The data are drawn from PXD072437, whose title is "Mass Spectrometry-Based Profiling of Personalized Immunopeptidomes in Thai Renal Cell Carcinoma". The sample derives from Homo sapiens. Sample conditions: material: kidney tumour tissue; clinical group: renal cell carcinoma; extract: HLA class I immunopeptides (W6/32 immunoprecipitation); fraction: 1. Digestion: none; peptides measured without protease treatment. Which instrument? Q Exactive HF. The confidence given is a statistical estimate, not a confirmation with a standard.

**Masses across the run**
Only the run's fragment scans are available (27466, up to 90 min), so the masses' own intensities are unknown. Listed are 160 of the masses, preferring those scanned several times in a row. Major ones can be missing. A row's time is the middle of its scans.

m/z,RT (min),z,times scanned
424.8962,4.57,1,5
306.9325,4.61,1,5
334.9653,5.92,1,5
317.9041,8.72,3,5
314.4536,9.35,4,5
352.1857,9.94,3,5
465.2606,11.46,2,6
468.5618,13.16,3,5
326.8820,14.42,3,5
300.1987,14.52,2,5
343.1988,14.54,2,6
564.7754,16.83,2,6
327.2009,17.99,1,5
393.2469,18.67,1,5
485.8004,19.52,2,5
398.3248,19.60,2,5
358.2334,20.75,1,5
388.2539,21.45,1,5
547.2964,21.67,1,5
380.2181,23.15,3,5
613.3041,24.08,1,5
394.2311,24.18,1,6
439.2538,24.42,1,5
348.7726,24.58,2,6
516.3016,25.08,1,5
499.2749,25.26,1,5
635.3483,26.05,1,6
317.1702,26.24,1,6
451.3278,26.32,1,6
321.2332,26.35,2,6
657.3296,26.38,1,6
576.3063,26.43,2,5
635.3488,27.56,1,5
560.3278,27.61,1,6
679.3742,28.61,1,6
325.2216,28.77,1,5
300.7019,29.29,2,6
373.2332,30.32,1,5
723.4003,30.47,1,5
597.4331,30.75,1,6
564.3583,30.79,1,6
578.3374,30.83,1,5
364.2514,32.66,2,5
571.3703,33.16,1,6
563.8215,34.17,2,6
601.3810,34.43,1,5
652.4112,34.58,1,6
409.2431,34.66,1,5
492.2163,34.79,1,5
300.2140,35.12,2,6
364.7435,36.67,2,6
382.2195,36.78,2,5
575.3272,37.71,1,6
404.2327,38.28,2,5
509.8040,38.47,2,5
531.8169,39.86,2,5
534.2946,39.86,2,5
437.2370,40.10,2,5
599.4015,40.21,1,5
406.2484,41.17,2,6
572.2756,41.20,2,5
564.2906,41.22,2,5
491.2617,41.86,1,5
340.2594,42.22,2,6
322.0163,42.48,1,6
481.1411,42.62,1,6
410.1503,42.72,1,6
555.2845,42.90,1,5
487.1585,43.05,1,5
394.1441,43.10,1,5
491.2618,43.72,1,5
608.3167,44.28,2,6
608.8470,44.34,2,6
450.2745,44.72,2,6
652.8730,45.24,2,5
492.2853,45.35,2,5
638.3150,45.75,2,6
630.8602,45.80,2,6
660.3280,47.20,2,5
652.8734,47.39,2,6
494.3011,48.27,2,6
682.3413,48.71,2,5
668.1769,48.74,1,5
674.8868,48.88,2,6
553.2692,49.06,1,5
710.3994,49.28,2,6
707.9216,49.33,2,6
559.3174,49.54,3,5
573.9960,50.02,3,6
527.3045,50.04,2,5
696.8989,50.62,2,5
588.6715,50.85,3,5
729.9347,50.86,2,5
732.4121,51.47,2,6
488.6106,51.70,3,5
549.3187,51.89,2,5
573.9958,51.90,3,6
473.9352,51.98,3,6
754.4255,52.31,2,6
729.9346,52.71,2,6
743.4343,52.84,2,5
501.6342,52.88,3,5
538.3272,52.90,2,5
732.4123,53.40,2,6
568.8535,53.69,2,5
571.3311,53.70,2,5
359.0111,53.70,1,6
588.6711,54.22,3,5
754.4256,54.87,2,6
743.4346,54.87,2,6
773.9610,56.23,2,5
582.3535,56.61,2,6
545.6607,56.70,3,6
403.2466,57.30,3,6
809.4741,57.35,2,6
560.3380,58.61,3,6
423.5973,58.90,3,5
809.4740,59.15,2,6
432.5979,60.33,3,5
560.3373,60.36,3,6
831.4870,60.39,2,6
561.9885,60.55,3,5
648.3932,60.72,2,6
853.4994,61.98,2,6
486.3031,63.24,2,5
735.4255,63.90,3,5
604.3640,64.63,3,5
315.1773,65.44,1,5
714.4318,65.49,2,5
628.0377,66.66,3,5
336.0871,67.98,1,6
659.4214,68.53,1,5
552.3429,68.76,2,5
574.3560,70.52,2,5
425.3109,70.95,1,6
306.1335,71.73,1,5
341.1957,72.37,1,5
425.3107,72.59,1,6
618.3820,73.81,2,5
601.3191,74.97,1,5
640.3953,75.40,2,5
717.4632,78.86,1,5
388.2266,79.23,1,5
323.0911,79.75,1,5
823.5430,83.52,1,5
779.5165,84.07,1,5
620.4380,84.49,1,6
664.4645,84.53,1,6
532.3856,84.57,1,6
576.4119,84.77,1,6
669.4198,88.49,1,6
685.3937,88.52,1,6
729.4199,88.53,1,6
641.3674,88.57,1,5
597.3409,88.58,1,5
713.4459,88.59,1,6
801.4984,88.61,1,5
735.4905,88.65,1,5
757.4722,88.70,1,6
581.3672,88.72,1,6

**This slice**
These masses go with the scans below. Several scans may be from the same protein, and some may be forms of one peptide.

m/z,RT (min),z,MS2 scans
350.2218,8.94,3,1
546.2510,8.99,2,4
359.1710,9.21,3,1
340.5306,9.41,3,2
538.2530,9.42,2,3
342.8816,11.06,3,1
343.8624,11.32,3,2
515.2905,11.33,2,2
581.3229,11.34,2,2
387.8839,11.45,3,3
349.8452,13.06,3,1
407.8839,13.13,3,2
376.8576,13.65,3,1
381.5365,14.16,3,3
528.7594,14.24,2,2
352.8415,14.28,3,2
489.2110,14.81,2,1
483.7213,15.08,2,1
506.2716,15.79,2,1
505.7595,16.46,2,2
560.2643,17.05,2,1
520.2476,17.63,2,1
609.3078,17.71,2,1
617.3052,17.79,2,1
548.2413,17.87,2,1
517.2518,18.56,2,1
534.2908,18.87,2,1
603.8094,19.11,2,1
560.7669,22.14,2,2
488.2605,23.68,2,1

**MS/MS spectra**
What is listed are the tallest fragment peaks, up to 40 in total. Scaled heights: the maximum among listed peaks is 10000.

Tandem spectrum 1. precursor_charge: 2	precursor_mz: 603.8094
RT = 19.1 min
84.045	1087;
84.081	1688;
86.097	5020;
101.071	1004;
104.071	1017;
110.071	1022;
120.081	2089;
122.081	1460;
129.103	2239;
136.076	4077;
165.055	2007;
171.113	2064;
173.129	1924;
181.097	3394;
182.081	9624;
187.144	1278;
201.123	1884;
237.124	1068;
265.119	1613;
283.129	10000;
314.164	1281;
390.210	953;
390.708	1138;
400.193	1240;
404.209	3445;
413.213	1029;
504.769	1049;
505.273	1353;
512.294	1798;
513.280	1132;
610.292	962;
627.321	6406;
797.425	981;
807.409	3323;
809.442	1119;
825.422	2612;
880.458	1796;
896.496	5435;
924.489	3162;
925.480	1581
Peak identities:
182.081 → y(1)+
283.129 → y(2)+
400.193 → b(3)+
513.280 → b(4)+
627.321 → b(5)+
314.164 → b(5)++
825.422 → b(7)+
413.213 → b(7)++
924.489 → b(8)+
265.119 → y(2)-H2O+
610.292 → b(5)-NH3+
404.209 → b(7)-H2O++
797.425 → a(7)+
896.496 → a(8)+
173.129 → int(TV-CO)
201.123 → int(TV)
512.294 → int(QRLN)
84.045 → Q-NH3 immonium
86.097 → L/I immonium
101.071 → Q immonium
136.076 → Y immonium
Rank 1: DQRLNPTVTY, 99%
Protein: Intercellular adhesion molecule 1 (ICAM1, P05362)

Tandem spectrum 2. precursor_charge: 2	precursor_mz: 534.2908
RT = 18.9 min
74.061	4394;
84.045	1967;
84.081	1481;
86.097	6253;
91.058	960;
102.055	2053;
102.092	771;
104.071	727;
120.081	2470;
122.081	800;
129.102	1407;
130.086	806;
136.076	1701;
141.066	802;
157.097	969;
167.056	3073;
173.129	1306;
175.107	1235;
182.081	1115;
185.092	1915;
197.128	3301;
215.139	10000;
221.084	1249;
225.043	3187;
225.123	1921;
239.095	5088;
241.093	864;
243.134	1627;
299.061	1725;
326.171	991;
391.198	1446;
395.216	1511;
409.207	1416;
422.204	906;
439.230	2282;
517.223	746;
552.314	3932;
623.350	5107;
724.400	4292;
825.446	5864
Peak identities:
182.081 → y(1)+
439.230 → y(3)+
552.314 → y(4)+
623.350 → y(5)+
724.400 → y(6)+
825.446 → y(7)+
243.134 → b(2)+
422.204 → y(3)-NH3+
225.123 → b(2)-H2O+
326.171 → b(3)-H2O+
102.055 → a(1)+
215.139 → a(2)+
74.061 → T immonium
84.045 → E-H2O immonium
86.097 → L/I immonium
136.076 → Y immonium
Rank 1: ELTTAIRTY, 99%
Protein: Exocyst complex component 4 (EXOC4, Q96A65)

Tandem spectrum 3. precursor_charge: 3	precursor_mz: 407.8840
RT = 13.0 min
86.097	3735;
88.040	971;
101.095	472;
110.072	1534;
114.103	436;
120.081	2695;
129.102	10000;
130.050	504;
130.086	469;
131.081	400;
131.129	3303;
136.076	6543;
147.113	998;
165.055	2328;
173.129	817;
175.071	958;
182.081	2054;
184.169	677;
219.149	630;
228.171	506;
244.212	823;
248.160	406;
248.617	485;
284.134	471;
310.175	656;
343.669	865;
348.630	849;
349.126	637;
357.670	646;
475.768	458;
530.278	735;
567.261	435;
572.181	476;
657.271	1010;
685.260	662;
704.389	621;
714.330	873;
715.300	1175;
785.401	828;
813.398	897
Peak identities:
182.081 → y(1)+
310.175 → y(2)+
248.617 → b(4)++
567.261 → b(5)+
284.134 → b(5)++
714.330 → b(6)+
357.670 → b(6)++
813.398 → b(7)+
88.040 → a(1)+
175.071 → a(2)+
785.401 → a(7)+
110.072 → H immonium
120.081 → F immonium
136.076 → Y immonium
Rank 1: DSHRAFVVKY, 99%
Protein: 2-oxoglutarate and iron-dependent oxygenase domain-containing protein 2 (OGFOD2, Q6N063)

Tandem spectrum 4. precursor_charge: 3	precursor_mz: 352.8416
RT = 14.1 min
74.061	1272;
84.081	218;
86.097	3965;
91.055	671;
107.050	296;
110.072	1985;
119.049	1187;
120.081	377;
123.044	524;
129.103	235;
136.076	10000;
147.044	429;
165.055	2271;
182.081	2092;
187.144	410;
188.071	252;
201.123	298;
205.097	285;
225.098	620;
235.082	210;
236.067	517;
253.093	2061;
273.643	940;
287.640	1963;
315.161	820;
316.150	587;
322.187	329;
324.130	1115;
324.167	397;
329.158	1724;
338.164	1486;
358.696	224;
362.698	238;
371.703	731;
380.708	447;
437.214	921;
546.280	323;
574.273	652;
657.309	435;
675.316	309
Peak identities:
182.081 → y(1)+
253.093 → b(2)+
324.130 → b(3)+
437.214 → b(4)+
574.273 → b(5)+
287.640 → b(5)++
675.316 → b(6)+
338.164 → b(6)++
235.082 → b(2)-H2O+
657.309 → b(6)-H2O+
329.158 → b(6)-H2O++
225.098 → a(2)+
546.280 → a(5)+
201.123 → int(IS)
322.187 → int(HAL)
74.061 → T immonium
86.097 → L/I immonium
110.072 → H immonium
136.076 → Y immonium
Rank 1: DHALHTISY, 99%
Protein: Amyloid-beta A4 precursor protein-binding family A member 3 (APBA3, O96018)

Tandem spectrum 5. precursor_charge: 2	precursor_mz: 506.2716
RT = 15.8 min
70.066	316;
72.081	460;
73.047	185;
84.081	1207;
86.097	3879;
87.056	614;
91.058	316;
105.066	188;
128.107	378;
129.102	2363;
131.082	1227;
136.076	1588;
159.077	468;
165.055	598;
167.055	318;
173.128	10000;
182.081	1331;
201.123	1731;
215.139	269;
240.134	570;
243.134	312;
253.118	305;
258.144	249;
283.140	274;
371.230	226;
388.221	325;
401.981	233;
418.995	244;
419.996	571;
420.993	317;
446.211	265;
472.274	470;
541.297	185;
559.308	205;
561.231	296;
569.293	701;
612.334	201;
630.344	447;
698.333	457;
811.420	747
Peak identities:
182.081 → y(1)+
253.118 → y(2)+
569.293 → y(5)+
698.333 → y(6)+
811.420 → y(7)+
201.123 → b(2)+
173.128 → a(2)+
131.082 → int(SA-CO)
159.077 → int(SA)
215.139 → int(LE-CO)
240.134 → int(EK-H2O)
243.134 → int(LE)
258.144 → int(EK)
371.230 → int(LEK)
388.221 → int(KTSA)
472.274 → int(LEKT)
84.081 → K-NH3 immonium
86.097 → L/I immonium
136.076 → Y immonium
Rank 1: SILEKTSAY, 99%
Protein: E3 ubiquitin-protein ligase RNF213 (RNF213, Q63HN8)

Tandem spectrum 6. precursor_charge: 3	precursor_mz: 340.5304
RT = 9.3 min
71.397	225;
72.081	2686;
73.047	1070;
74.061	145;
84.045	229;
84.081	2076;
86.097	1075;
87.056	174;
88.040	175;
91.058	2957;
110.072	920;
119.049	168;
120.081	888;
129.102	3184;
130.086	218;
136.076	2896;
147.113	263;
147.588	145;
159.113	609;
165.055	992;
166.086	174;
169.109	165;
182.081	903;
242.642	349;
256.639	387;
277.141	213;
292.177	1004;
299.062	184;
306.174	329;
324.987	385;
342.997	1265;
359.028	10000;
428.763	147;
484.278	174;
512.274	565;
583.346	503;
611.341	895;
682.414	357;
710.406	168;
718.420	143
Compared with scan 3, this peptide measures about 202.06 Da lighter. Recurring here: scan 3's y(1)+. Moved by the same mass, divided by the ion's charge: scan 3's b(4)++ to 147.588 (b(2)++ here), b(6)+ to 512.274 (b(4)+ here), b(6)++ to 256.639 (b(4)++ here), b(7)+ to 611.341 (b(5)+ here).
Peak identities:
182.081 → y(1)+
147.588 → b(2)++
512.274 → b(4)+
256.639 → b(4)++
611.341 → b(5)+
306.174 → b(5)++
710.406 → b(6)+
277.141 → b(2)-NH3+
484.278 → a(4)+
583.346 → a(5)+
682.414 → a(6)+
72.081 → V immonium
84.081 → K-NH3 immonium
110.072 → H immonium
120.081 → F immonium
136.076 → Y immonium
Rank 1: HRAFVVKY, 99%
Protein: 2-oxoglutarate and iron-dependent oxygenase domain-containing protein 2 (OGFOD2, Q6N063)

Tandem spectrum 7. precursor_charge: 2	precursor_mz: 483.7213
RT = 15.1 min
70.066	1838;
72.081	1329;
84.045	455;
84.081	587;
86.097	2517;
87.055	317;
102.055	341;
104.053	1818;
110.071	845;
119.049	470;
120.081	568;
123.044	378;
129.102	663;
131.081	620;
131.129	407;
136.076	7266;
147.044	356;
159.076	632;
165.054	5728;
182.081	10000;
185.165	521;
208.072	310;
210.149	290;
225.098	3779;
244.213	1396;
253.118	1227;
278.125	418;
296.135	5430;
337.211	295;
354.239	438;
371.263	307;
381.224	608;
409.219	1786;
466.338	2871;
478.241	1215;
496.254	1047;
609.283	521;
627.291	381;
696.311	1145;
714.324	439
Peak identities:
182.081 → y(1)+
253.118 → y(2)+
225.098 → b(2)+
296.135 → b(3)+
409.219 → b(4)+
496.254 → b(5)+
627.291 → b(6)+
714.324 → b(7)+
278.125 → b(3)-H2O+
478.241 → b(5)-H2O+
609.283 → b(6)-H2O+
696.311 → b(7)-H2O+
381.224 → a(4)+
131.081 → int(SA-CO)
159.076 → int(SA)
86.097 → L/I immonium
104.053 → M immonium
110.071 → H immonium
136.076 → Y immonium
Rank 1: SHAISMSAY, 99%
Protein: Exocyst complex component 4 (EXOC4, Q96A65)

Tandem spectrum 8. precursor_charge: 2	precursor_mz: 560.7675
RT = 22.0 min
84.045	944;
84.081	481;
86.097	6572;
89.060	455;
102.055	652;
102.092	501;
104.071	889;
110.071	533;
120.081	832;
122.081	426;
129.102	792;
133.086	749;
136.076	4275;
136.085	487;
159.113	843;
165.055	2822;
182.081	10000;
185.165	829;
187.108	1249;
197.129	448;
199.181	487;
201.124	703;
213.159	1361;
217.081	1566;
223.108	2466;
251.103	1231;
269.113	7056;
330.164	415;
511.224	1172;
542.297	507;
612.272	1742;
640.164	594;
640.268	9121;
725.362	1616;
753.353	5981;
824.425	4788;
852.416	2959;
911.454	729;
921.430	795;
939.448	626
Peak identities:
182.081 → y(1)+
269.113 → y(2)+
511.224 → b(4)+
640.268 → b(5)+
753.353 → b(6)+
852.416 → b(7)+
939.448 → b(8)+
251.103 → y(2)-H2O+
921.430 → b(8)-H2O+
84.045 → a(1)+
612.272 → a(5)+
824.425 → a(7)+
911.454 → a(8)+
159.113 → int(VS-CO)
185.165 → int(IV-CO)
187.108 → int(VS)
213.159 → int(IV)
86.097 → L/I immonium
102.055 → E immonium
136.076 → Y immonium
Rank 1: [Gln->pyro-Glu]-QQRDEIVSY, 99%
Protein: von Willebrand factor (VWF, P04275)

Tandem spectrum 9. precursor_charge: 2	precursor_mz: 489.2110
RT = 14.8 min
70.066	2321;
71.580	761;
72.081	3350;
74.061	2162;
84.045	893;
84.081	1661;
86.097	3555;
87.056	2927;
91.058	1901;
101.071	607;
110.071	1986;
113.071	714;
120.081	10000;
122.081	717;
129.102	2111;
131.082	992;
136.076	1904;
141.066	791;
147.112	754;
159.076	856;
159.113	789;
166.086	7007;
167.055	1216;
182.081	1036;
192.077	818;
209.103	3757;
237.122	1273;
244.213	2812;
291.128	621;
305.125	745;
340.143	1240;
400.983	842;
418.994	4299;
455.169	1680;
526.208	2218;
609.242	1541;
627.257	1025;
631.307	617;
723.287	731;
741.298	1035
Peak identities:
166.086 → y(1)+
237.122 → y(2)+
209.103 → b(2)+
340.143 → b(3)+
455.169 → b(4)+
526.208 → b(5)+
627.257 → b(6)+
741.298 → b(7)+
609.242 → b(6)-H2O+
305.125 → b(6)-H2O++
723.287 → b(7)-H2O+
74.061 → T immonium
87.056 → N immonium
110.071 → H immonium
120.081 → F immonium
Rank 1: AHMDATNAF, 99%
Protein: Protein fem-1 homolog A (FEM1A, Q9BSK4)

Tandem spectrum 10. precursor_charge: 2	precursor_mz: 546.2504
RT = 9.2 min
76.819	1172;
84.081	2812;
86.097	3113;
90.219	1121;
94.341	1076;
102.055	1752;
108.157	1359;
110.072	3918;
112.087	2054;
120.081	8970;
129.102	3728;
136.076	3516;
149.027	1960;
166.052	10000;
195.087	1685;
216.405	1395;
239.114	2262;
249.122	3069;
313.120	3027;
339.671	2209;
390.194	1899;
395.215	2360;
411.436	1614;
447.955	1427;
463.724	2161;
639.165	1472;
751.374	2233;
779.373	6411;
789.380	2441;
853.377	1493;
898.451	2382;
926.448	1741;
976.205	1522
Peak identities:
166.052 → y(1)+
313.120 → y(2)+
853.377 → y(7)+
239.114 → b(2)+
395.215 → b(3)+
779.373 → b(7)+
390.194 → b(7)++
926.448 → b(8)+
463.724 → b(8)++
249.122 → y(2)-CH4SO+
789.380 → y(7)-CH4SO+
898.451 → a(8)+
102.055 → E immonium
110.072 → H immonium
112.087 → R-NH3 immonium
120.081 → F immonium
Rank 1: THRPTGEFM[Oxidation], 95%
Protein: HLA class II histocompatibility antigen, DP alpha 1 chain (HLA-DPA1, P20036)

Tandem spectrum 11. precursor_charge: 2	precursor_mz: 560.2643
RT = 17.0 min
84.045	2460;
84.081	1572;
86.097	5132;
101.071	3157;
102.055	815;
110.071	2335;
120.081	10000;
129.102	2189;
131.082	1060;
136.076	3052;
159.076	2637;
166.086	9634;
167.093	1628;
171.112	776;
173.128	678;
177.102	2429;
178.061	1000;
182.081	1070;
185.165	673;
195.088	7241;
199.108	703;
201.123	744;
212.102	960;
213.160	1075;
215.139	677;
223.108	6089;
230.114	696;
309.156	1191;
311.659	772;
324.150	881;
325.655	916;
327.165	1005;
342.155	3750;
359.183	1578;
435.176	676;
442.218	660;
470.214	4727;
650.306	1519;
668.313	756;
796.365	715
Peak identities:
166.086 → y(1)+
223.108 → y(2)+
324.150 → y(3)+
650.306 → y(6)+
195.088 → b(2)+
342.155 → b(3)+
470.214 → b(4)+
668.313 → b(6)+
796.365 → b(7)+
325.655 → b(6)-H2O++
167.093 → a(2)+
442.218 → a(4)+
131.082 → int(TG-CO)
159.076 → int(TG)
171.112 → int(PT-CO)
199.108 → int(PT)
212.102 → int(TQ-H2O)
230.114 → int(TQ)
309.156 → int(QPT-H2O)
327.165 → int(QPT)
84.045 → Q-NH3 immonium
101.071 → Q immonium
110.071 → H immonium
120.081 → F immonium
Rank 1: GHFQPTQTGF, 99%
Protein: G protein pathway suppressor 2 (GPS2, Q13227)

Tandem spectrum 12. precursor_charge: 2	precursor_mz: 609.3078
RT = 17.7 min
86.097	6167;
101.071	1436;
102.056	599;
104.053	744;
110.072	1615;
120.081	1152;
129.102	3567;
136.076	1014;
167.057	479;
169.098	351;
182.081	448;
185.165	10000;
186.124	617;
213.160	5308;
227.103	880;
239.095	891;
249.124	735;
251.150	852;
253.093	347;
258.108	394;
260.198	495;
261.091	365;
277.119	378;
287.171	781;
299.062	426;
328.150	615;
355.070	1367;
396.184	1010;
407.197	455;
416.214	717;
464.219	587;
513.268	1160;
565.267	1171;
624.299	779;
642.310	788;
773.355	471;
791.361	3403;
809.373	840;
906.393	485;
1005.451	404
Peak identities:
407.197 → y(3)+
464.219 → y(4)+
565.267 → y(5)+
791.361 → y(7)+
396.184 → y(7)++
906.393 → y(8)+
1005.451 → y(9)+
213.160 → b(2)+
261.091 → y(2)-H2O+
773.355 → y(7)-H2O+
185.165 → a(2)+
186.124 → int(GK)
227.103 → int(PE)
287.171 → int(TGK)
328.150 → int(PET)
416.214 → int(ETGK)
513.268 → int(PETGK)
642.310 → int(PETGKE)
86.097 → L/I immonium
102.056 → E immonium
104.053 → M immonium
Rank 1: VIVDPETGKEM, 99%
Protein: Plectin (PLEC, Q15149)

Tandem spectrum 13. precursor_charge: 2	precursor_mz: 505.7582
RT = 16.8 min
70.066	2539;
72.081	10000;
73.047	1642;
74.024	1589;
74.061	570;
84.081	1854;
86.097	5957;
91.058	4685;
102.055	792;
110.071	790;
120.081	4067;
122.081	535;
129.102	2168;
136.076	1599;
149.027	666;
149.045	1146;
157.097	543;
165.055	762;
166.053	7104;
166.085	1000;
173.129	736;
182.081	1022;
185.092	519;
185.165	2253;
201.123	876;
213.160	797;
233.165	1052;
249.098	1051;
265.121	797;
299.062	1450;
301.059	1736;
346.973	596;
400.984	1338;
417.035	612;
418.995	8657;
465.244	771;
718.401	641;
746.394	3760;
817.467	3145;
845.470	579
Peak identities:
166.053 → y(1)+
265.121 → y(2)+
746.394 → b(7)+
845.470 → b(8)+
102.055 → y(1)-CH4SO+
201.123 → y(2)-CH4SO+
233.165 → a(2)+
718.401 → a(7)+
817.467 → a(8)+
72.081 → V immonium
86.097 → L/I immonium
120.081 → F immonium
Rank 1: FLRAGSNVM[Oxidation], 35%
Protein: Betaine--homocysteine S-methyltransferase 1 (BHMT, Q93088) (or a close relative), if the peptide is right

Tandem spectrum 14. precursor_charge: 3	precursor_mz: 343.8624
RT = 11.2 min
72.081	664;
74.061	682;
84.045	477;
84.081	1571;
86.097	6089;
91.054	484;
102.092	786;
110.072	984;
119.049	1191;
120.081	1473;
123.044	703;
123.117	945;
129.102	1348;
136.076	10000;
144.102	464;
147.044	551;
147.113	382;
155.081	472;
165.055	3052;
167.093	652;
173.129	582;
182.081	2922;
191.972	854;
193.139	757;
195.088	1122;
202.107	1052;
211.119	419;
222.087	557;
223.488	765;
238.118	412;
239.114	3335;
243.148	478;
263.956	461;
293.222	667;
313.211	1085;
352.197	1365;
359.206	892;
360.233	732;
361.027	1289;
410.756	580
Peak identities:
182.081 → y(1)+
239.114 → b(2)+
352.197 → b(3)+
359.206 → b(7)-H2O++
74.061 → a(1)+
211.119 → a(2)+
155.081 → int(PG)
84.081 → K-NH3 immonium
86.097 → L/I immonium
110.072 → H immonium
136.076 → Y immonium
Rank 1: THLKPGTLY, 90%
Protein: Fibronectin type III domain-containing protein 3B (FNDC3B, Q53EP0)

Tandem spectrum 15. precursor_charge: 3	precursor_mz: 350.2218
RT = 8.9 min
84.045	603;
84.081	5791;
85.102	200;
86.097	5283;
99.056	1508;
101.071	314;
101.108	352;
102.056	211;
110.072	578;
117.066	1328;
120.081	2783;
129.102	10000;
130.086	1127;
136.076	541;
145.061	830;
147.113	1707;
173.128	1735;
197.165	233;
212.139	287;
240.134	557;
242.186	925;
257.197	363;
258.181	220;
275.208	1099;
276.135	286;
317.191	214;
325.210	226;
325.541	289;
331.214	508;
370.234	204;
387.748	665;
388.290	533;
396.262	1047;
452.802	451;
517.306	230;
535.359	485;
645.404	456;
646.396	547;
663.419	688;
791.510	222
Peak identities:
147.113 → y(1)+
275.208 → y(2)+
388.290 → y(3)+
535.359 → y(4)+
663.419 → y(5)+
791.510 → y(6)+
396.262 → y(6)++
452.802 → y(7)++
331.214 → y(8)+++
145.061 → b(2)+
129.102 → y(1)-H2O+
130.086 → y(1)-NH3+
257.197 → y(2)-H2O+
258.181 → y(2)-NH3+
646.396 → y(5)-NH3+
387.748 → y(6)-NH3++
240.134 → b(3)-H2O+
117.066 → a(2)+
242.186 → int(LK)
276.135 → int(QF)
84.045 → Q-NH3 immonium
84.081 → K-NH3 immonium
86.097 → L/I immonium
101.071 → Q immonium
101.108 → K immonium
120.081 → F immonium
Rank 1: GSLKQFLKK, 99%
Protein: Nuclear receptor-binding protein 2 (NRBP2, Q9NSY0) (or a close relative)

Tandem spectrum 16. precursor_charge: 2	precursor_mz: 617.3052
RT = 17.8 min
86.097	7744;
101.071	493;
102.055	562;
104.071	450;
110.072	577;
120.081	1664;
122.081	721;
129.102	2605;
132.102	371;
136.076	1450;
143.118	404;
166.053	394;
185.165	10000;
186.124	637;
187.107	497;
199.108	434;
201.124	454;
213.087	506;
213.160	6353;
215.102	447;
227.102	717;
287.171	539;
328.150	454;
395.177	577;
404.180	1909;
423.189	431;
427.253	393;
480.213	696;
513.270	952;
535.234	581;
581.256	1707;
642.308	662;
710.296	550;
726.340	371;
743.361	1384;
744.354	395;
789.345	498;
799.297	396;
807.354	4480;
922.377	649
Compared with scan 12, the neutral mass is about 15.99 Da heavier. Recurring here: that scan's b(2)+. Shifted by that mass, divided by the ion's charge: scan 12's y(3)+ to 423.189, y(4)+ to 480.213, y(5)+ to 581.256, y(7)+ to 807.354, y(7)++ to 404.180.
Peak identities:
166.053 → y(1)+
423.189 → y(3)+
480.213 → y(4)+
581.256 → y(5)+
710.296 → y(6)+
807.354 → y(7)+
404.180 → y(7)++
922.377 → y(8)+
213.160 → b(2)+
427.253 → b(4)+
789.345 → y(7)-H2O+
395.177 → y(7)-H2O++
185.165 → a(2)+
186.124 → int(GK)
187.107 → int(VD-CO)
199.108 → int(PE-CO)
213.087 → int(DP)
215.102 → int(VD)
227.102 → int(PE)
287.171 → int(TGK)
328.150 → int(PET)
642.308 → int(PETGKE)
86.097 → L/I immonium
102.055 → E immonium
Rank 1: VIVDPETGKEM[Oxidation], 99%
Protein: Plectin (PLEC, Q15149)

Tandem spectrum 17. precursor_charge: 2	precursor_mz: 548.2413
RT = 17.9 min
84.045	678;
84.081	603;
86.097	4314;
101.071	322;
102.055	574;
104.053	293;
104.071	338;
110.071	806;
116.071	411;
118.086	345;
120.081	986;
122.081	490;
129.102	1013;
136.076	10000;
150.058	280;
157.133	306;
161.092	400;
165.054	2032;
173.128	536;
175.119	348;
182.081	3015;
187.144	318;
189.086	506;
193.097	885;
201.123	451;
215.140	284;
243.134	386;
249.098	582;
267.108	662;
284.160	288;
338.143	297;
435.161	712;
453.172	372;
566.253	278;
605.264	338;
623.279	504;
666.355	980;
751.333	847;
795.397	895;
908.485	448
Peak identities:
182.081 → y(1)+
267.108 → b(2)+
338.143 → b(3)+
453.172 → b(4)+
566.253 → b(5)+
623.279 → b(6)+
751.333 → b(8)+
249.098 → b(2)-H2O+
435.161 → b(4)-H2O+
605.264 → b(6)-H2O+
102.055 → a(1)+
84.045 → E-H2O immonium
86.097 → L/I immonium
110.071 → H immonium
136.076 → Y immonium
Rank 1: EHADLGAGYY, 99%
Protein: Signal-induced proliferation-associated protein 1 (SIPA1, Q96FS4)

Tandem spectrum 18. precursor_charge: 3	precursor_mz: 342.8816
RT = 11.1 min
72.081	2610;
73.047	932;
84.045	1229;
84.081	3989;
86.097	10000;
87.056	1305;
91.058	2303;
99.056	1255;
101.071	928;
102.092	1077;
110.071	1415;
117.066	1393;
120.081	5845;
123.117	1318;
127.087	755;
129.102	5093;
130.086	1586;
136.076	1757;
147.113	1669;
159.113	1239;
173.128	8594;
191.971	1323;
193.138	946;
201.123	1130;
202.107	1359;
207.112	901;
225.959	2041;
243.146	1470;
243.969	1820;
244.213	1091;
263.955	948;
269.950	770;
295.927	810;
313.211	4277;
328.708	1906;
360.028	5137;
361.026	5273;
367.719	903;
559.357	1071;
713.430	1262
Peak identities:
147.113 → y(1)+
559.357 → y(5)+
328.708 → y(6)++
713.430 → y(7)+
201.123 → b(2)+
129.102 → y(1)-H2O+
130.086 → y(1)-NH3+
173.128 → a(2)+
84.081 → K-NH3 immonium
86.097 → L/I immonium
87.056 → N immonium
Rank 1: SILGPGNIKK, 99%
Protein: Ubiquitin carboxyl-terminal hydrolase 8 (USP8, P40818)

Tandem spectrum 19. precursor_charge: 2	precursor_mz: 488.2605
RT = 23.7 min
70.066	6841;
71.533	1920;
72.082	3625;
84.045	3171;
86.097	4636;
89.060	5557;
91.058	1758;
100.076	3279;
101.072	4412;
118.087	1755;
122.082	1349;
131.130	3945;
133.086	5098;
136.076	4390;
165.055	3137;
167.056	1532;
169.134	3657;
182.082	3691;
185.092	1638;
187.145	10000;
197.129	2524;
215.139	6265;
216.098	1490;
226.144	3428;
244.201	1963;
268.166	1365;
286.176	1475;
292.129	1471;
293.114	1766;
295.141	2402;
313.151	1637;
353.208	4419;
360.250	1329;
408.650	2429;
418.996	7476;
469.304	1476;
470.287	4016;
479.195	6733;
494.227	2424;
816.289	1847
Peak identities:
182.082 → y(1)+
494.227 → y(4)+
215.139 → b(2)+
286.176 → b(3)+
292.129 → y(2)-H2O+
293.114 → y(2)-NH3+
197.129 → b(2)-H2O+
268.166 → b(3)-H2O+
187.145 → a(2)+
295.141 → int(PSQ-H2O)
313.151 → int(PSQ)
70.066 → P immonium
72.082 → V immonium
84.045 → Q-NH3 immonium
86.097 → L/I immonium
101.072 → Q immonium
136.076 → Y immonium
Rank 1: TLAPVPSQY, 99%
Protein: Cadherin-16 (CDH16, O75309)

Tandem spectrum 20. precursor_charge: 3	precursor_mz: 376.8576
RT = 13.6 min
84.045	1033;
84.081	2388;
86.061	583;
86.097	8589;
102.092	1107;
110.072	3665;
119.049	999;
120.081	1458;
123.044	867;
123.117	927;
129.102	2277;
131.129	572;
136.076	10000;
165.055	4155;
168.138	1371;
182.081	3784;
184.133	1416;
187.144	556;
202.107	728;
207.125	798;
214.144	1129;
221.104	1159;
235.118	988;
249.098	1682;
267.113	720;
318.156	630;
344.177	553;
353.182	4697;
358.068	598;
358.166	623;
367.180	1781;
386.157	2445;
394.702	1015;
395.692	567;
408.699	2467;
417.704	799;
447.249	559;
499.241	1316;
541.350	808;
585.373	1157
Peak identities:
182.081 → y(1)+
249.098 → b(2)+
386.157 → b(3)+
499.241 → b(4)+
367.180 → b(6)++
417.704 → b(7)++
408.699 → b(7)-H2O++
84.045 → a(1)+
221.104 → a(2)+
358.166 → a(3)+
207.125 → int(PH-CO)
235.118 → int(PH)
86.097 → L/I immonium
110.072 → H immonium
136.076 → Y immonium
Rank 1: [Gln->pyro-Glu]-QHHLPHTIY, 99%
Protein: Fibronectin type III domain-containing protein 3B (FNDC3B, Q53EP0)

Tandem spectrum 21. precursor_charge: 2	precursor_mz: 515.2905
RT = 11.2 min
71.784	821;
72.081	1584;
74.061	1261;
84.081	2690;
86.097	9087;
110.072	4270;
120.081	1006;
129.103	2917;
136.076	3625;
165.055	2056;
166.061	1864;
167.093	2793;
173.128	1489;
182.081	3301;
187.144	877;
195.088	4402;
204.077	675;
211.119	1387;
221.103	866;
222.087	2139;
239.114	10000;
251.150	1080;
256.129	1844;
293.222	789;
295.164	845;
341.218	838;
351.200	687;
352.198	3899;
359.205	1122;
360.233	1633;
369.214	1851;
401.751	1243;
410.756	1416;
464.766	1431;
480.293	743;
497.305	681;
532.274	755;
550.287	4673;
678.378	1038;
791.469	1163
Same neutral mass as scan 14, at another charge and at about the same time. The peaks in common include scan 14's b(2)+, b(3)+ and y(1)+.
Peak identities:
182.081 → y(1)+
295.164 → y(2)+
550.287 → y(5)+
678.378 → y(6)+
791.469 → y(7)+
464.766 → y(8)++
239.114 → b(2)+
352.198 → b(3)+
480.293 → b(4)+
532.274 → y(5)-H2O+
221.103 → b(2)-H2O+
359.205 → b(7)-H2O++
74.061 → a(1)+
211.119 → a(2)+
251.150 → int(HL)
256.129 → int(PGT)
369.214 → int(PGTL)
84.081 → K-NH3 immonium
86.097 → L/I immonium
110.072 → H immonium
136.076 → Y immonium
Rank 1: THLKPGTLY, 99%
Protein: Fibronectin type III domain-containing protein 3B (FNDC3B, Q53EP0)

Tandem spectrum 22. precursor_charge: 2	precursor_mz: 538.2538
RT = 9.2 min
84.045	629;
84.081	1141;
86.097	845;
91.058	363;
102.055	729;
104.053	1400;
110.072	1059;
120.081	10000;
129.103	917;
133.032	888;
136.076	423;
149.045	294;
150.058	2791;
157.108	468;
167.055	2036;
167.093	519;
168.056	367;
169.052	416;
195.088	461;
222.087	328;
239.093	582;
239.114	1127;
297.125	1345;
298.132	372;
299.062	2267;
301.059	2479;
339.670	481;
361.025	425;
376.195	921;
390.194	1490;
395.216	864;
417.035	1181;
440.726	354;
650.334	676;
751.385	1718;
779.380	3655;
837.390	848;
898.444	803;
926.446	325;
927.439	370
Relative to scan 10, this peptide measures about 15.99 Da lighter. Recurring here: scan 10's b(2)+, b(3)+, b(7)+, b(7)++ and b(8)+. Shifted by that mass: that scan's y(1)+ to 150.058, y(2)+ to 297.125, y(7)+ to 837.390.
Peak identities:
150.058 → y(1)+
297.125 → y(2)+
837.390 → y(7)+
239.114 → b(2)+
395.216 → b(3)+
650.334 → b(6)+
779.380 → b(7)+
390.194 → b(7)++
926.446 → b(8)+
751.385 → a(7)+
84.045 → E-H2O immonium
102.055 → E immonium
104.053 → M immonium
110.072 → H immonium
120.081 → F immonium
Rank 1: THRPTGEFM, 98%
Protein: HLA class II histocompatibility antigen, DP alpha 1 chain (HLA-DPA1, P20036)

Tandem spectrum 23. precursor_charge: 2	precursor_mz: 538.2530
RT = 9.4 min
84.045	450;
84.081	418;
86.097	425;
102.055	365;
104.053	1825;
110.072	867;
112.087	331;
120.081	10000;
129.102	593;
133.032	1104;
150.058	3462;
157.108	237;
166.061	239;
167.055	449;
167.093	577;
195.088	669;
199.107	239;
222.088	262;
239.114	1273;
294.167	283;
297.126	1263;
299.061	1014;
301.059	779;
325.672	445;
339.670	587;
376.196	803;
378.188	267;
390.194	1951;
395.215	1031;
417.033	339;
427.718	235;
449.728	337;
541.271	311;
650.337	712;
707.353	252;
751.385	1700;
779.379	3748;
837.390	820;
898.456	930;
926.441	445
The same precursor as scan 22 and at about the same time. Shared peaks include that scan's b(3)+, b(6)+, b(7)+, b(7)++, b(8)+, y(1)+, y(2)+ and y(7)+.
Peak identities:
150.058 → y(1)+
297.126 → y(2)+
837.390 → y(7)+
239.114 → b(2)+
395.215 → b(3)+
650.337 → b(6)+
325.672 → b(6)++
779.379 → b(7)+
390.194 → b(7)++
926.441 → b(8)+
378.188 → b(3)-NH3+
751.385 → a(7)+
898.456 → a(8)+
199.107 → int(PT)
294.167 → int(HR)
84.045 → E-H2O immonium
102.055 → E immonium
104.053 → M immonium
110.072 → H immonium
112.087 → R-NH3 immonium
120.081 → F immonium
Rank 1: THRPTGEFM, 98%
Protein: HLA class II histocompatibility antigen, DP alpha 1 chain (HLA-DPA1, P20036)

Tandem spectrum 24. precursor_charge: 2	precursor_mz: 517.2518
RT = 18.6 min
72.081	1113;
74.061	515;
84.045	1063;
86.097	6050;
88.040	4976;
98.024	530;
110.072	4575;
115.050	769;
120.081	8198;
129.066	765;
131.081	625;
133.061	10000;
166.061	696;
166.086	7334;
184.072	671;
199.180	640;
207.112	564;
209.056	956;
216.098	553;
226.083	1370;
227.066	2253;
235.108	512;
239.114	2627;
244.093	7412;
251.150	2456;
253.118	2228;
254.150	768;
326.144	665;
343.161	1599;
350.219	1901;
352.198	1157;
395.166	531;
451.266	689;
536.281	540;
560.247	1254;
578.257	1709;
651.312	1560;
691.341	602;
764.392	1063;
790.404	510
Peak identities:
166.086 → y(1)+
253.118 → y(2)+
578.257 → y(5)+
691.341 → y(6)+
790.404 → y(7)+
244.093 → b(2)+
343.161 → b(3)+
235.108 → y(2)-H2O+
560.247 → y(5)-H2O+
226.083 → b(2)-H2O+
227.066 → b(2)-NH3+
88.040 → a(1)+
216.098 → a(2)+
239.114 → int(HT)
251.150 → int(IH)
326.144 → int(HTS)
350.219 → int(VIH)
352.198 → int(IHT)
451.266 → int(VIHT)
72.081 → V immonium
74.061 → T immonium
84.045 → Q-NH3 immonium
86.097 → L/I immonium
110.072 → H immonium
120.081 → F immonium
Rank 1: DQVIHTSSF, 99%
Protein: DENN domain-containing protein 4C (DENND4C, Q5VZ89)

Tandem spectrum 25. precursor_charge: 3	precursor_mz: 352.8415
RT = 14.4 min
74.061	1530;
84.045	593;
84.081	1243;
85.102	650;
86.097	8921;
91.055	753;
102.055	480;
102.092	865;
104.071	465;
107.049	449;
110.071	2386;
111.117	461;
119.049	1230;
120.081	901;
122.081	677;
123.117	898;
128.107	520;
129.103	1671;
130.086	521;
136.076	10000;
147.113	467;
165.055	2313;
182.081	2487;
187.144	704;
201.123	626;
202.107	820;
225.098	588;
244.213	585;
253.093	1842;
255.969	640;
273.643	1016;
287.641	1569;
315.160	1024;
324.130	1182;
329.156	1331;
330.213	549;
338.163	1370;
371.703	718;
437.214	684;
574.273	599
The same precursor as scan 4 and at about the same time. The peaks in common include scan 4's b(2)+, b(3)+, b(4)+, b(5)+, b(5)++, b(6)++ and y(1)+.
Peak identities:
182.081 → y(1)+
253.093 → b(2)+
324.130 → b(3)+
437.214 → b(4)+
574.273 → b(5)+
287.641 → b(5)++
338.163 → b(6)++
329.156 → b(6)-H2O++
225.098 → a(2)+
201.123 → int(IS)
74.061 → T immonium
86.097 → L/I immonium
110.071 → H immonium
136.076 → Y immonium
Rank 1: DHALHTISY, 99%
Protein: Amyloid-beta A4 precursor protein-binding family A member 3 (APBA3, O96018)

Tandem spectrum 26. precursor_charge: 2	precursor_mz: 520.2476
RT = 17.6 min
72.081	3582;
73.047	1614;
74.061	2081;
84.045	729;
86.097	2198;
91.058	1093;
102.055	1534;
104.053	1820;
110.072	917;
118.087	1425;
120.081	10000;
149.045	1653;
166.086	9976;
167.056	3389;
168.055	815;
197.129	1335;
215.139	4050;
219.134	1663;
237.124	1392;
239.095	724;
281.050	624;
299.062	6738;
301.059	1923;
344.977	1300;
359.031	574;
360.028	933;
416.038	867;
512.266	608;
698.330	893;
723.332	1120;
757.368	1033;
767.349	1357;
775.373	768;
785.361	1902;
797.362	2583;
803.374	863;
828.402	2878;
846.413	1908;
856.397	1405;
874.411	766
Peak identities:
166.086 → y(1)+
237.124 → y(2)+
797.362 → y(7)+
803.374 → b(7)+
874.411 → b(8)+
512.266 → b(4)-H2O+
698.330 → b(6)-H2O+
785.361 → b(7)-H2O+
856.397 → b(8)-H2O+
102.055 → a(1)+
215.139 → a(2)+
775.373 → a(7)+
846.413 → a(8)+
84.045 → E-H2O immonium
86.097 → L/I immonium
104.053 → M immonium
120.081 → F immonium
Rank 1: EIMREGSAF, 80%
Protein: Double-strand-break repair protein rad21 homolog (RAD21, O60216), if the peptide is right

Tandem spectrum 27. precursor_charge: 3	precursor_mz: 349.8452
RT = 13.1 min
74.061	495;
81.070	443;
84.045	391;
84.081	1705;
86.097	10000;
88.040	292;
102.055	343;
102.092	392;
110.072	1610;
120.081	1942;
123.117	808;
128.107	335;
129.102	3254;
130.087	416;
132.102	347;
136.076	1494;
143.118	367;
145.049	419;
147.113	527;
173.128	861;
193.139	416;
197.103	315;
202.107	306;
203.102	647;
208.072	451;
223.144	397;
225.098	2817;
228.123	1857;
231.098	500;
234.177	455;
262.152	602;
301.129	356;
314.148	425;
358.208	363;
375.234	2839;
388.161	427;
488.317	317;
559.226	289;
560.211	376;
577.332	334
Peak identities:
132.102 → y(1)+
375.234 → y(3)+
488.317 → y(4)+
225.098 → b(2)+
388.161 → b(3)+
560.211 → b(5)+
358.208 → y(3)-NH3+
197.103 → a(2)+
301.129 → int(HY)
86.097 → L/I immonium
88.040 → D immonium
110.072 → H immonium
136.076 → Y immonium
Rank 1: SHYDGIRSL, 99%
Protein: Striatin-4 (STRN4, Q9NRL3)

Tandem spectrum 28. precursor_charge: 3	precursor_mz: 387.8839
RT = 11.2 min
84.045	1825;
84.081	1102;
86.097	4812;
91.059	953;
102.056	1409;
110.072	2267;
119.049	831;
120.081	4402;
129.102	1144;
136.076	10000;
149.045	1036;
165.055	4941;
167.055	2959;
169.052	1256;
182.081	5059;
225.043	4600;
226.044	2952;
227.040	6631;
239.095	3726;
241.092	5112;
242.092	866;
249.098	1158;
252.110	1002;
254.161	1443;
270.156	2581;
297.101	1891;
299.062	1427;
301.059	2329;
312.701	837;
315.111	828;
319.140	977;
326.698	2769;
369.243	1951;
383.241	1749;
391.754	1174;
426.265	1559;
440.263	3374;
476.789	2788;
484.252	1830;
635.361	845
Peak identities:
182.081 → y(1)+
254.161 → b(2)+
270.156 → b(4)++
326.698 → b(5)++
383.241 → b(6)++
440.263 → b(7)++
635.361 → b(5)-NH3+
84.045 → E-H2O immonium
86.097 → L/I immonium
102.056 → E immonium
136.076 → Y immonium
Rank 1: RPREIINTY, 99%
Protein: Pre-mRNA-splicing factor SYF1 (XAB2, Q9HCS7)

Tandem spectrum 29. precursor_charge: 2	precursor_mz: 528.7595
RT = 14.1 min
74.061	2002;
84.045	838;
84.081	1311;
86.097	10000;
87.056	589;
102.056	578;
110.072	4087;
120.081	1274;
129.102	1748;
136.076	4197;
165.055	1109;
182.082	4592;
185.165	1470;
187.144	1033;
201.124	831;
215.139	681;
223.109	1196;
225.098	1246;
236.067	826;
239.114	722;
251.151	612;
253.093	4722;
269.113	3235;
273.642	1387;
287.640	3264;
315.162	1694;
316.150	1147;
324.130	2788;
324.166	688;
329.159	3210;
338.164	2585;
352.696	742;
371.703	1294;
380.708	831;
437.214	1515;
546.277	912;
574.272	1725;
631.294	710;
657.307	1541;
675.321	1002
The same neutral mass as scan 4, in a different charge state and at about the same time. Recurring here: scan 4's b(2)+, b(3)+, b(4)+, b(5)+, b(5)++, b(6)+, b(6)++ and y(1)+.
Peak identities:
182.082 → y(1)+
269.113 → y(2)+
253.093 → b(2)+
324.130 → b(3)+
437.214 → b(4)+
574.272 → b(5)+
287.640 → b(5)++
675.321 → b(6)+
338.164 → b(6)++
657.307 → b(6)-H2O+
329.159 → b(6)-H2O++
225.098 → a(2)+
546.277 → a(5)+
187.144 → int(TI-CO)
201.124 → int(IS)
215.139 → int(TI)
239.114 → int(HT)
251.151 → int(LH)
74.061 → T immonium
86.097 → L/I immonium
110.072 → H immonium
136.076 → Y immonium
Rank 1: DHALHTISY, 99%
Protein: Amyloid-beta A4 precursor protein-binding family A member 3 (APBA3, O96018)

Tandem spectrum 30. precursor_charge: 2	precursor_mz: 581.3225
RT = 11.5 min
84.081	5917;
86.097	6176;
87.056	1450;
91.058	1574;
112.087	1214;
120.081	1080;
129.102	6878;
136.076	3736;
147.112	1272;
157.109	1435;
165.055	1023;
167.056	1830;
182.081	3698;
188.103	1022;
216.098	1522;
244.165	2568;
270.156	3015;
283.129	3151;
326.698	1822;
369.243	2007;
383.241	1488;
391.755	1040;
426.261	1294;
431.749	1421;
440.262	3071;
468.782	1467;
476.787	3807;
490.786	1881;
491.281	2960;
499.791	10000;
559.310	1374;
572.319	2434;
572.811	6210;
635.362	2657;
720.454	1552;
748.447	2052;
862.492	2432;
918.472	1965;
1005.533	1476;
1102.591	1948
The same neutral mass as scan 28, at another charge and at about the same time. Shared peaks include scan 28's b(4)++, b(5)++, b(6)++, b(7)++ and y(1)+.
Peak identities:
182.081 → y(1)+
283.129 → y(2)+
1005.533 → y(8)+
270.156 → b(4)++
326.698 → b(5)++
383.241 → b(6)++
440.262 → b(7)++
490.786 → b(8)++
635.362 → b(5)-NH3+
748.447 → b(6)-NH3+
862.492 → b(7)-NH3+
431.749 → b(7)-NH3++
572.319 → precursor-H2O++
572.811 → precursor-NH3++
188.103 → int(NT-CO)
216.098 → int(NT)
86.097 → L/I immonium
87.056 → N immonium
112.087 → R-NH3 immonium
136.076 → Y immonium
Rank 1: RPREIINTY, 99%
Protein: Pre-mRNA-splicing factor SYF1 (XAB2, Q9HCS7)

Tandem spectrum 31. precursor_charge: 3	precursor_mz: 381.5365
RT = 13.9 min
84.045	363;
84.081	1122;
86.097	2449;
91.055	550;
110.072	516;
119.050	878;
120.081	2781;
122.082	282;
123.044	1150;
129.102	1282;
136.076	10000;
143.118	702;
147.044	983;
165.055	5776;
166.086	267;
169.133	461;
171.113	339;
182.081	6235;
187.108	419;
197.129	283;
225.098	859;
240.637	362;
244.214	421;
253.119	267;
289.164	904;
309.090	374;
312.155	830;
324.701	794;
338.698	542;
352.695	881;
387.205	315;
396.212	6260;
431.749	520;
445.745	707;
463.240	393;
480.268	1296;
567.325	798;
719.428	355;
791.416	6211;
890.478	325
Peak identities:
182.081 → y(1)+
253.119 → y(2)+
225.098 → b(2)+
480.268 → b(4)+
240.637 → b(4)++
289.164 → b(5)++
338.698 → b(6)++
791.416 → b(7)+
396.212 → b(7)++
890.478 → b(8)+
445.745 → b(8)++
463.240 → b(4)-NH3+
387.205 → b(7)-H2O++
143.118 → int(VA-CO)
169.133 → int(VP-CO)
171.113 → int(VA)
197.129 → int(VP)
312.155 → int(PVD)
110.072 → H immonium
136.076 → Y immonium
Rank 1: SHRVPVDVAY, 99%
Protein: Plectin (PLEC, Q15149) (or a close relative)

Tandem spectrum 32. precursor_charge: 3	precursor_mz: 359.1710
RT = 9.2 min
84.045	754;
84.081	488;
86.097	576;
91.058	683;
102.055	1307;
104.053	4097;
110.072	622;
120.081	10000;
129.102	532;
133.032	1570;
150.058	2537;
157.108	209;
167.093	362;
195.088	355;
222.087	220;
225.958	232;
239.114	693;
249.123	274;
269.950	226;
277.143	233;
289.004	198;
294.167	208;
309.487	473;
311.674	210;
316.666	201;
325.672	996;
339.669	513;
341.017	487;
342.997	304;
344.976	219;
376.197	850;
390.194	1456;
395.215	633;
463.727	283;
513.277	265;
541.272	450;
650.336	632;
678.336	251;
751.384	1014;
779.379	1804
Same neutral mass as scan 23, in a different charge state and at about the same time. The peaks in common include that scan's b(2)+, b(3)+, b(6)+, b(6)++, b(7)+, b(7)++ and y(1)+.
Peak identities:
150.058 → y(1)+
239.114 → b(2)+
395.215 → b(3)+
650.336 → b(6)+
325.672 → b(6)++
779.379 → b(7)+
390.194 → b(7)++
463.727 → b(8)++
316.666 → b(6)-H2O++
751.384 → a(7)+
294.167 → int(HR)
84.045 → E-H2O immonium
102.055 → E immonium
104.053 → M immonium
110.072 → H immonium
120.081 → F immonium
Rank 1: THRPTGEFM, 99%
Protein: HLA class II histocompatibility antigen, DP alpha 1 chain (HLA-DPA1, P20036)

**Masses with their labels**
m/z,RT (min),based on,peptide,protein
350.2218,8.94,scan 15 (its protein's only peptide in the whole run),GSLKQFLKK,NRBP2 (or a close relative) (rests on one peptide)
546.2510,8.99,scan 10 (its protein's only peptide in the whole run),THRPTGEFM[Oxidation],HLA-DPA1 (rests on one peptide)
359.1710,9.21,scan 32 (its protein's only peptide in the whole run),THRPTGEFM,HLA-DPA1 (rests on one peptide)
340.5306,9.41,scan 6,HRAFVVKY,OGFOD2
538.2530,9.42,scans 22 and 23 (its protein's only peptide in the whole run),THRPTGEFM,HLA-DPA1 (rests on one peptide)
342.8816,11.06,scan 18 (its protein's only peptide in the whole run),SILGPGNIKK,USP8 (rests on one peptide)
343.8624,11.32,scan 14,THLKPGTLY,FNDC3B
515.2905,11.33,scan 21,THLKPGTLY,FNDC3B
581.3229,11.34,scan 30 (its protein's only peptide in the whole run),RPREIINTY,XAB2 (rests on one peptide)
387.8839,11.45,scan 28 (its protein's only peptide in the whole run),RPREIINTY,XAB2 (rests on one peptide)
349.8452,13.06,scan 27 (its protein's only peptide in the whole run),SHYDGIRSL,STRN4 (rests on one peptide)
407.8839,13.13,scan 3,DSHRAFVVKY,OGFOD2
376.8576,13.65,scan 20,[Gln->pyro-Glu]-QHHLPHTIY,FNDC3B
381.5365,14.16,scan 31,SHRVPVDVAY,PLEC (or a close relative)
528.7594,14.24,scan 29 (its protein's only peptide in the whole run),DHALHTISY,APBA3 (rests on one peptide)
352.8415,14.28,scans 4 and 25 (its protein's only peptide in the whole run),DHALHTISY,APBA3 (rests on one peptide)
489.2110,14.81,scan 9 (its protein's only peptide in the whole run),AHMDATNAF,FEM1A (rests on one peptide)
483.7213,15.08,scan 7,SHAISMSAY,EXOC4
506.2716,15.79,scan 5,SILEKTSAY,RNF213
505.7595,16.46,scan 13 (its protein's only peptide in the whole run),FLRAGSNVM[Oxidation] (only a guess),"BHMT (or a close relative), if the peptide is right (rests on one peptide)"
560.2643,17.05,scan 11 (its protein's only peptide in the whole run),GHFQPTQTGF,GPS2 (rests on one peptide)
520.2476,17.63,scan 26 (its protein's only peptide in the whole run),EIMREGSAF (uncertain),"RAD21, if the peptide is right (rests on one peptide)"
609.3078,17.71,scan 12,VIVDPETGKEM,PLEC
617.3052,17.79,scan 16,VIVDPETGKEM[Oxidation],PLEC
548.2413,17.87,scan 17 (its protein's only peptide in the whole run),EHADLGAGYY,SIPA1 (rests on one peptide)
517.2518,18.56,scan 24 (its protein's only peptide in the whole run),DQVIHTSSF,DENND4C (rests on one peptide)
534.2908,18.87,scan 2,ELTTAIRTY,EXOC4
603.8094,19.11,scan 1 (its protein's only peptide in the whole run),DQRLNPTVTY,ICAM1 (rests on one peptide)
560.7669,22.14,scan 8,[Gln->pyro-Glu]-QQRDEIVSY,VWF
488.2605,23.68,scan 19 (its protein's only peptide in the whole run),TLAPVPSQY,CDH16 (rests on one peptide)

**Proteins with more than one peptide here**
- Scans 2 and 7: 2 peptides of Exocyst complex component 4 (EXOC4, Q96A65). These scans cover residues 68-76 and 448-456 of its 974 residues.
- Scans 3 and 6: 2 peptides of 2-oxoglutarate and iron-dependent oxygenase domain-containing protein 2 (OGFOD2, Q6N063). These scans cover residues 215-224 of its 350 residues.
- Scans 12, 16 and 31: 2 peptides of Plectin (PLEC, Q15149). These scans cover residues 2958-2967 and 4279-4289 of its 4684 residues. 1 of the peptides could also come from a close relative.
- Scans 14, 20 and 21: 2 peptides of Fibronectin type III domain-containing protein 3B (FNDC3B, Q53EP0). These scans cover residues 158-166 and 635-643 of its 1204 residues.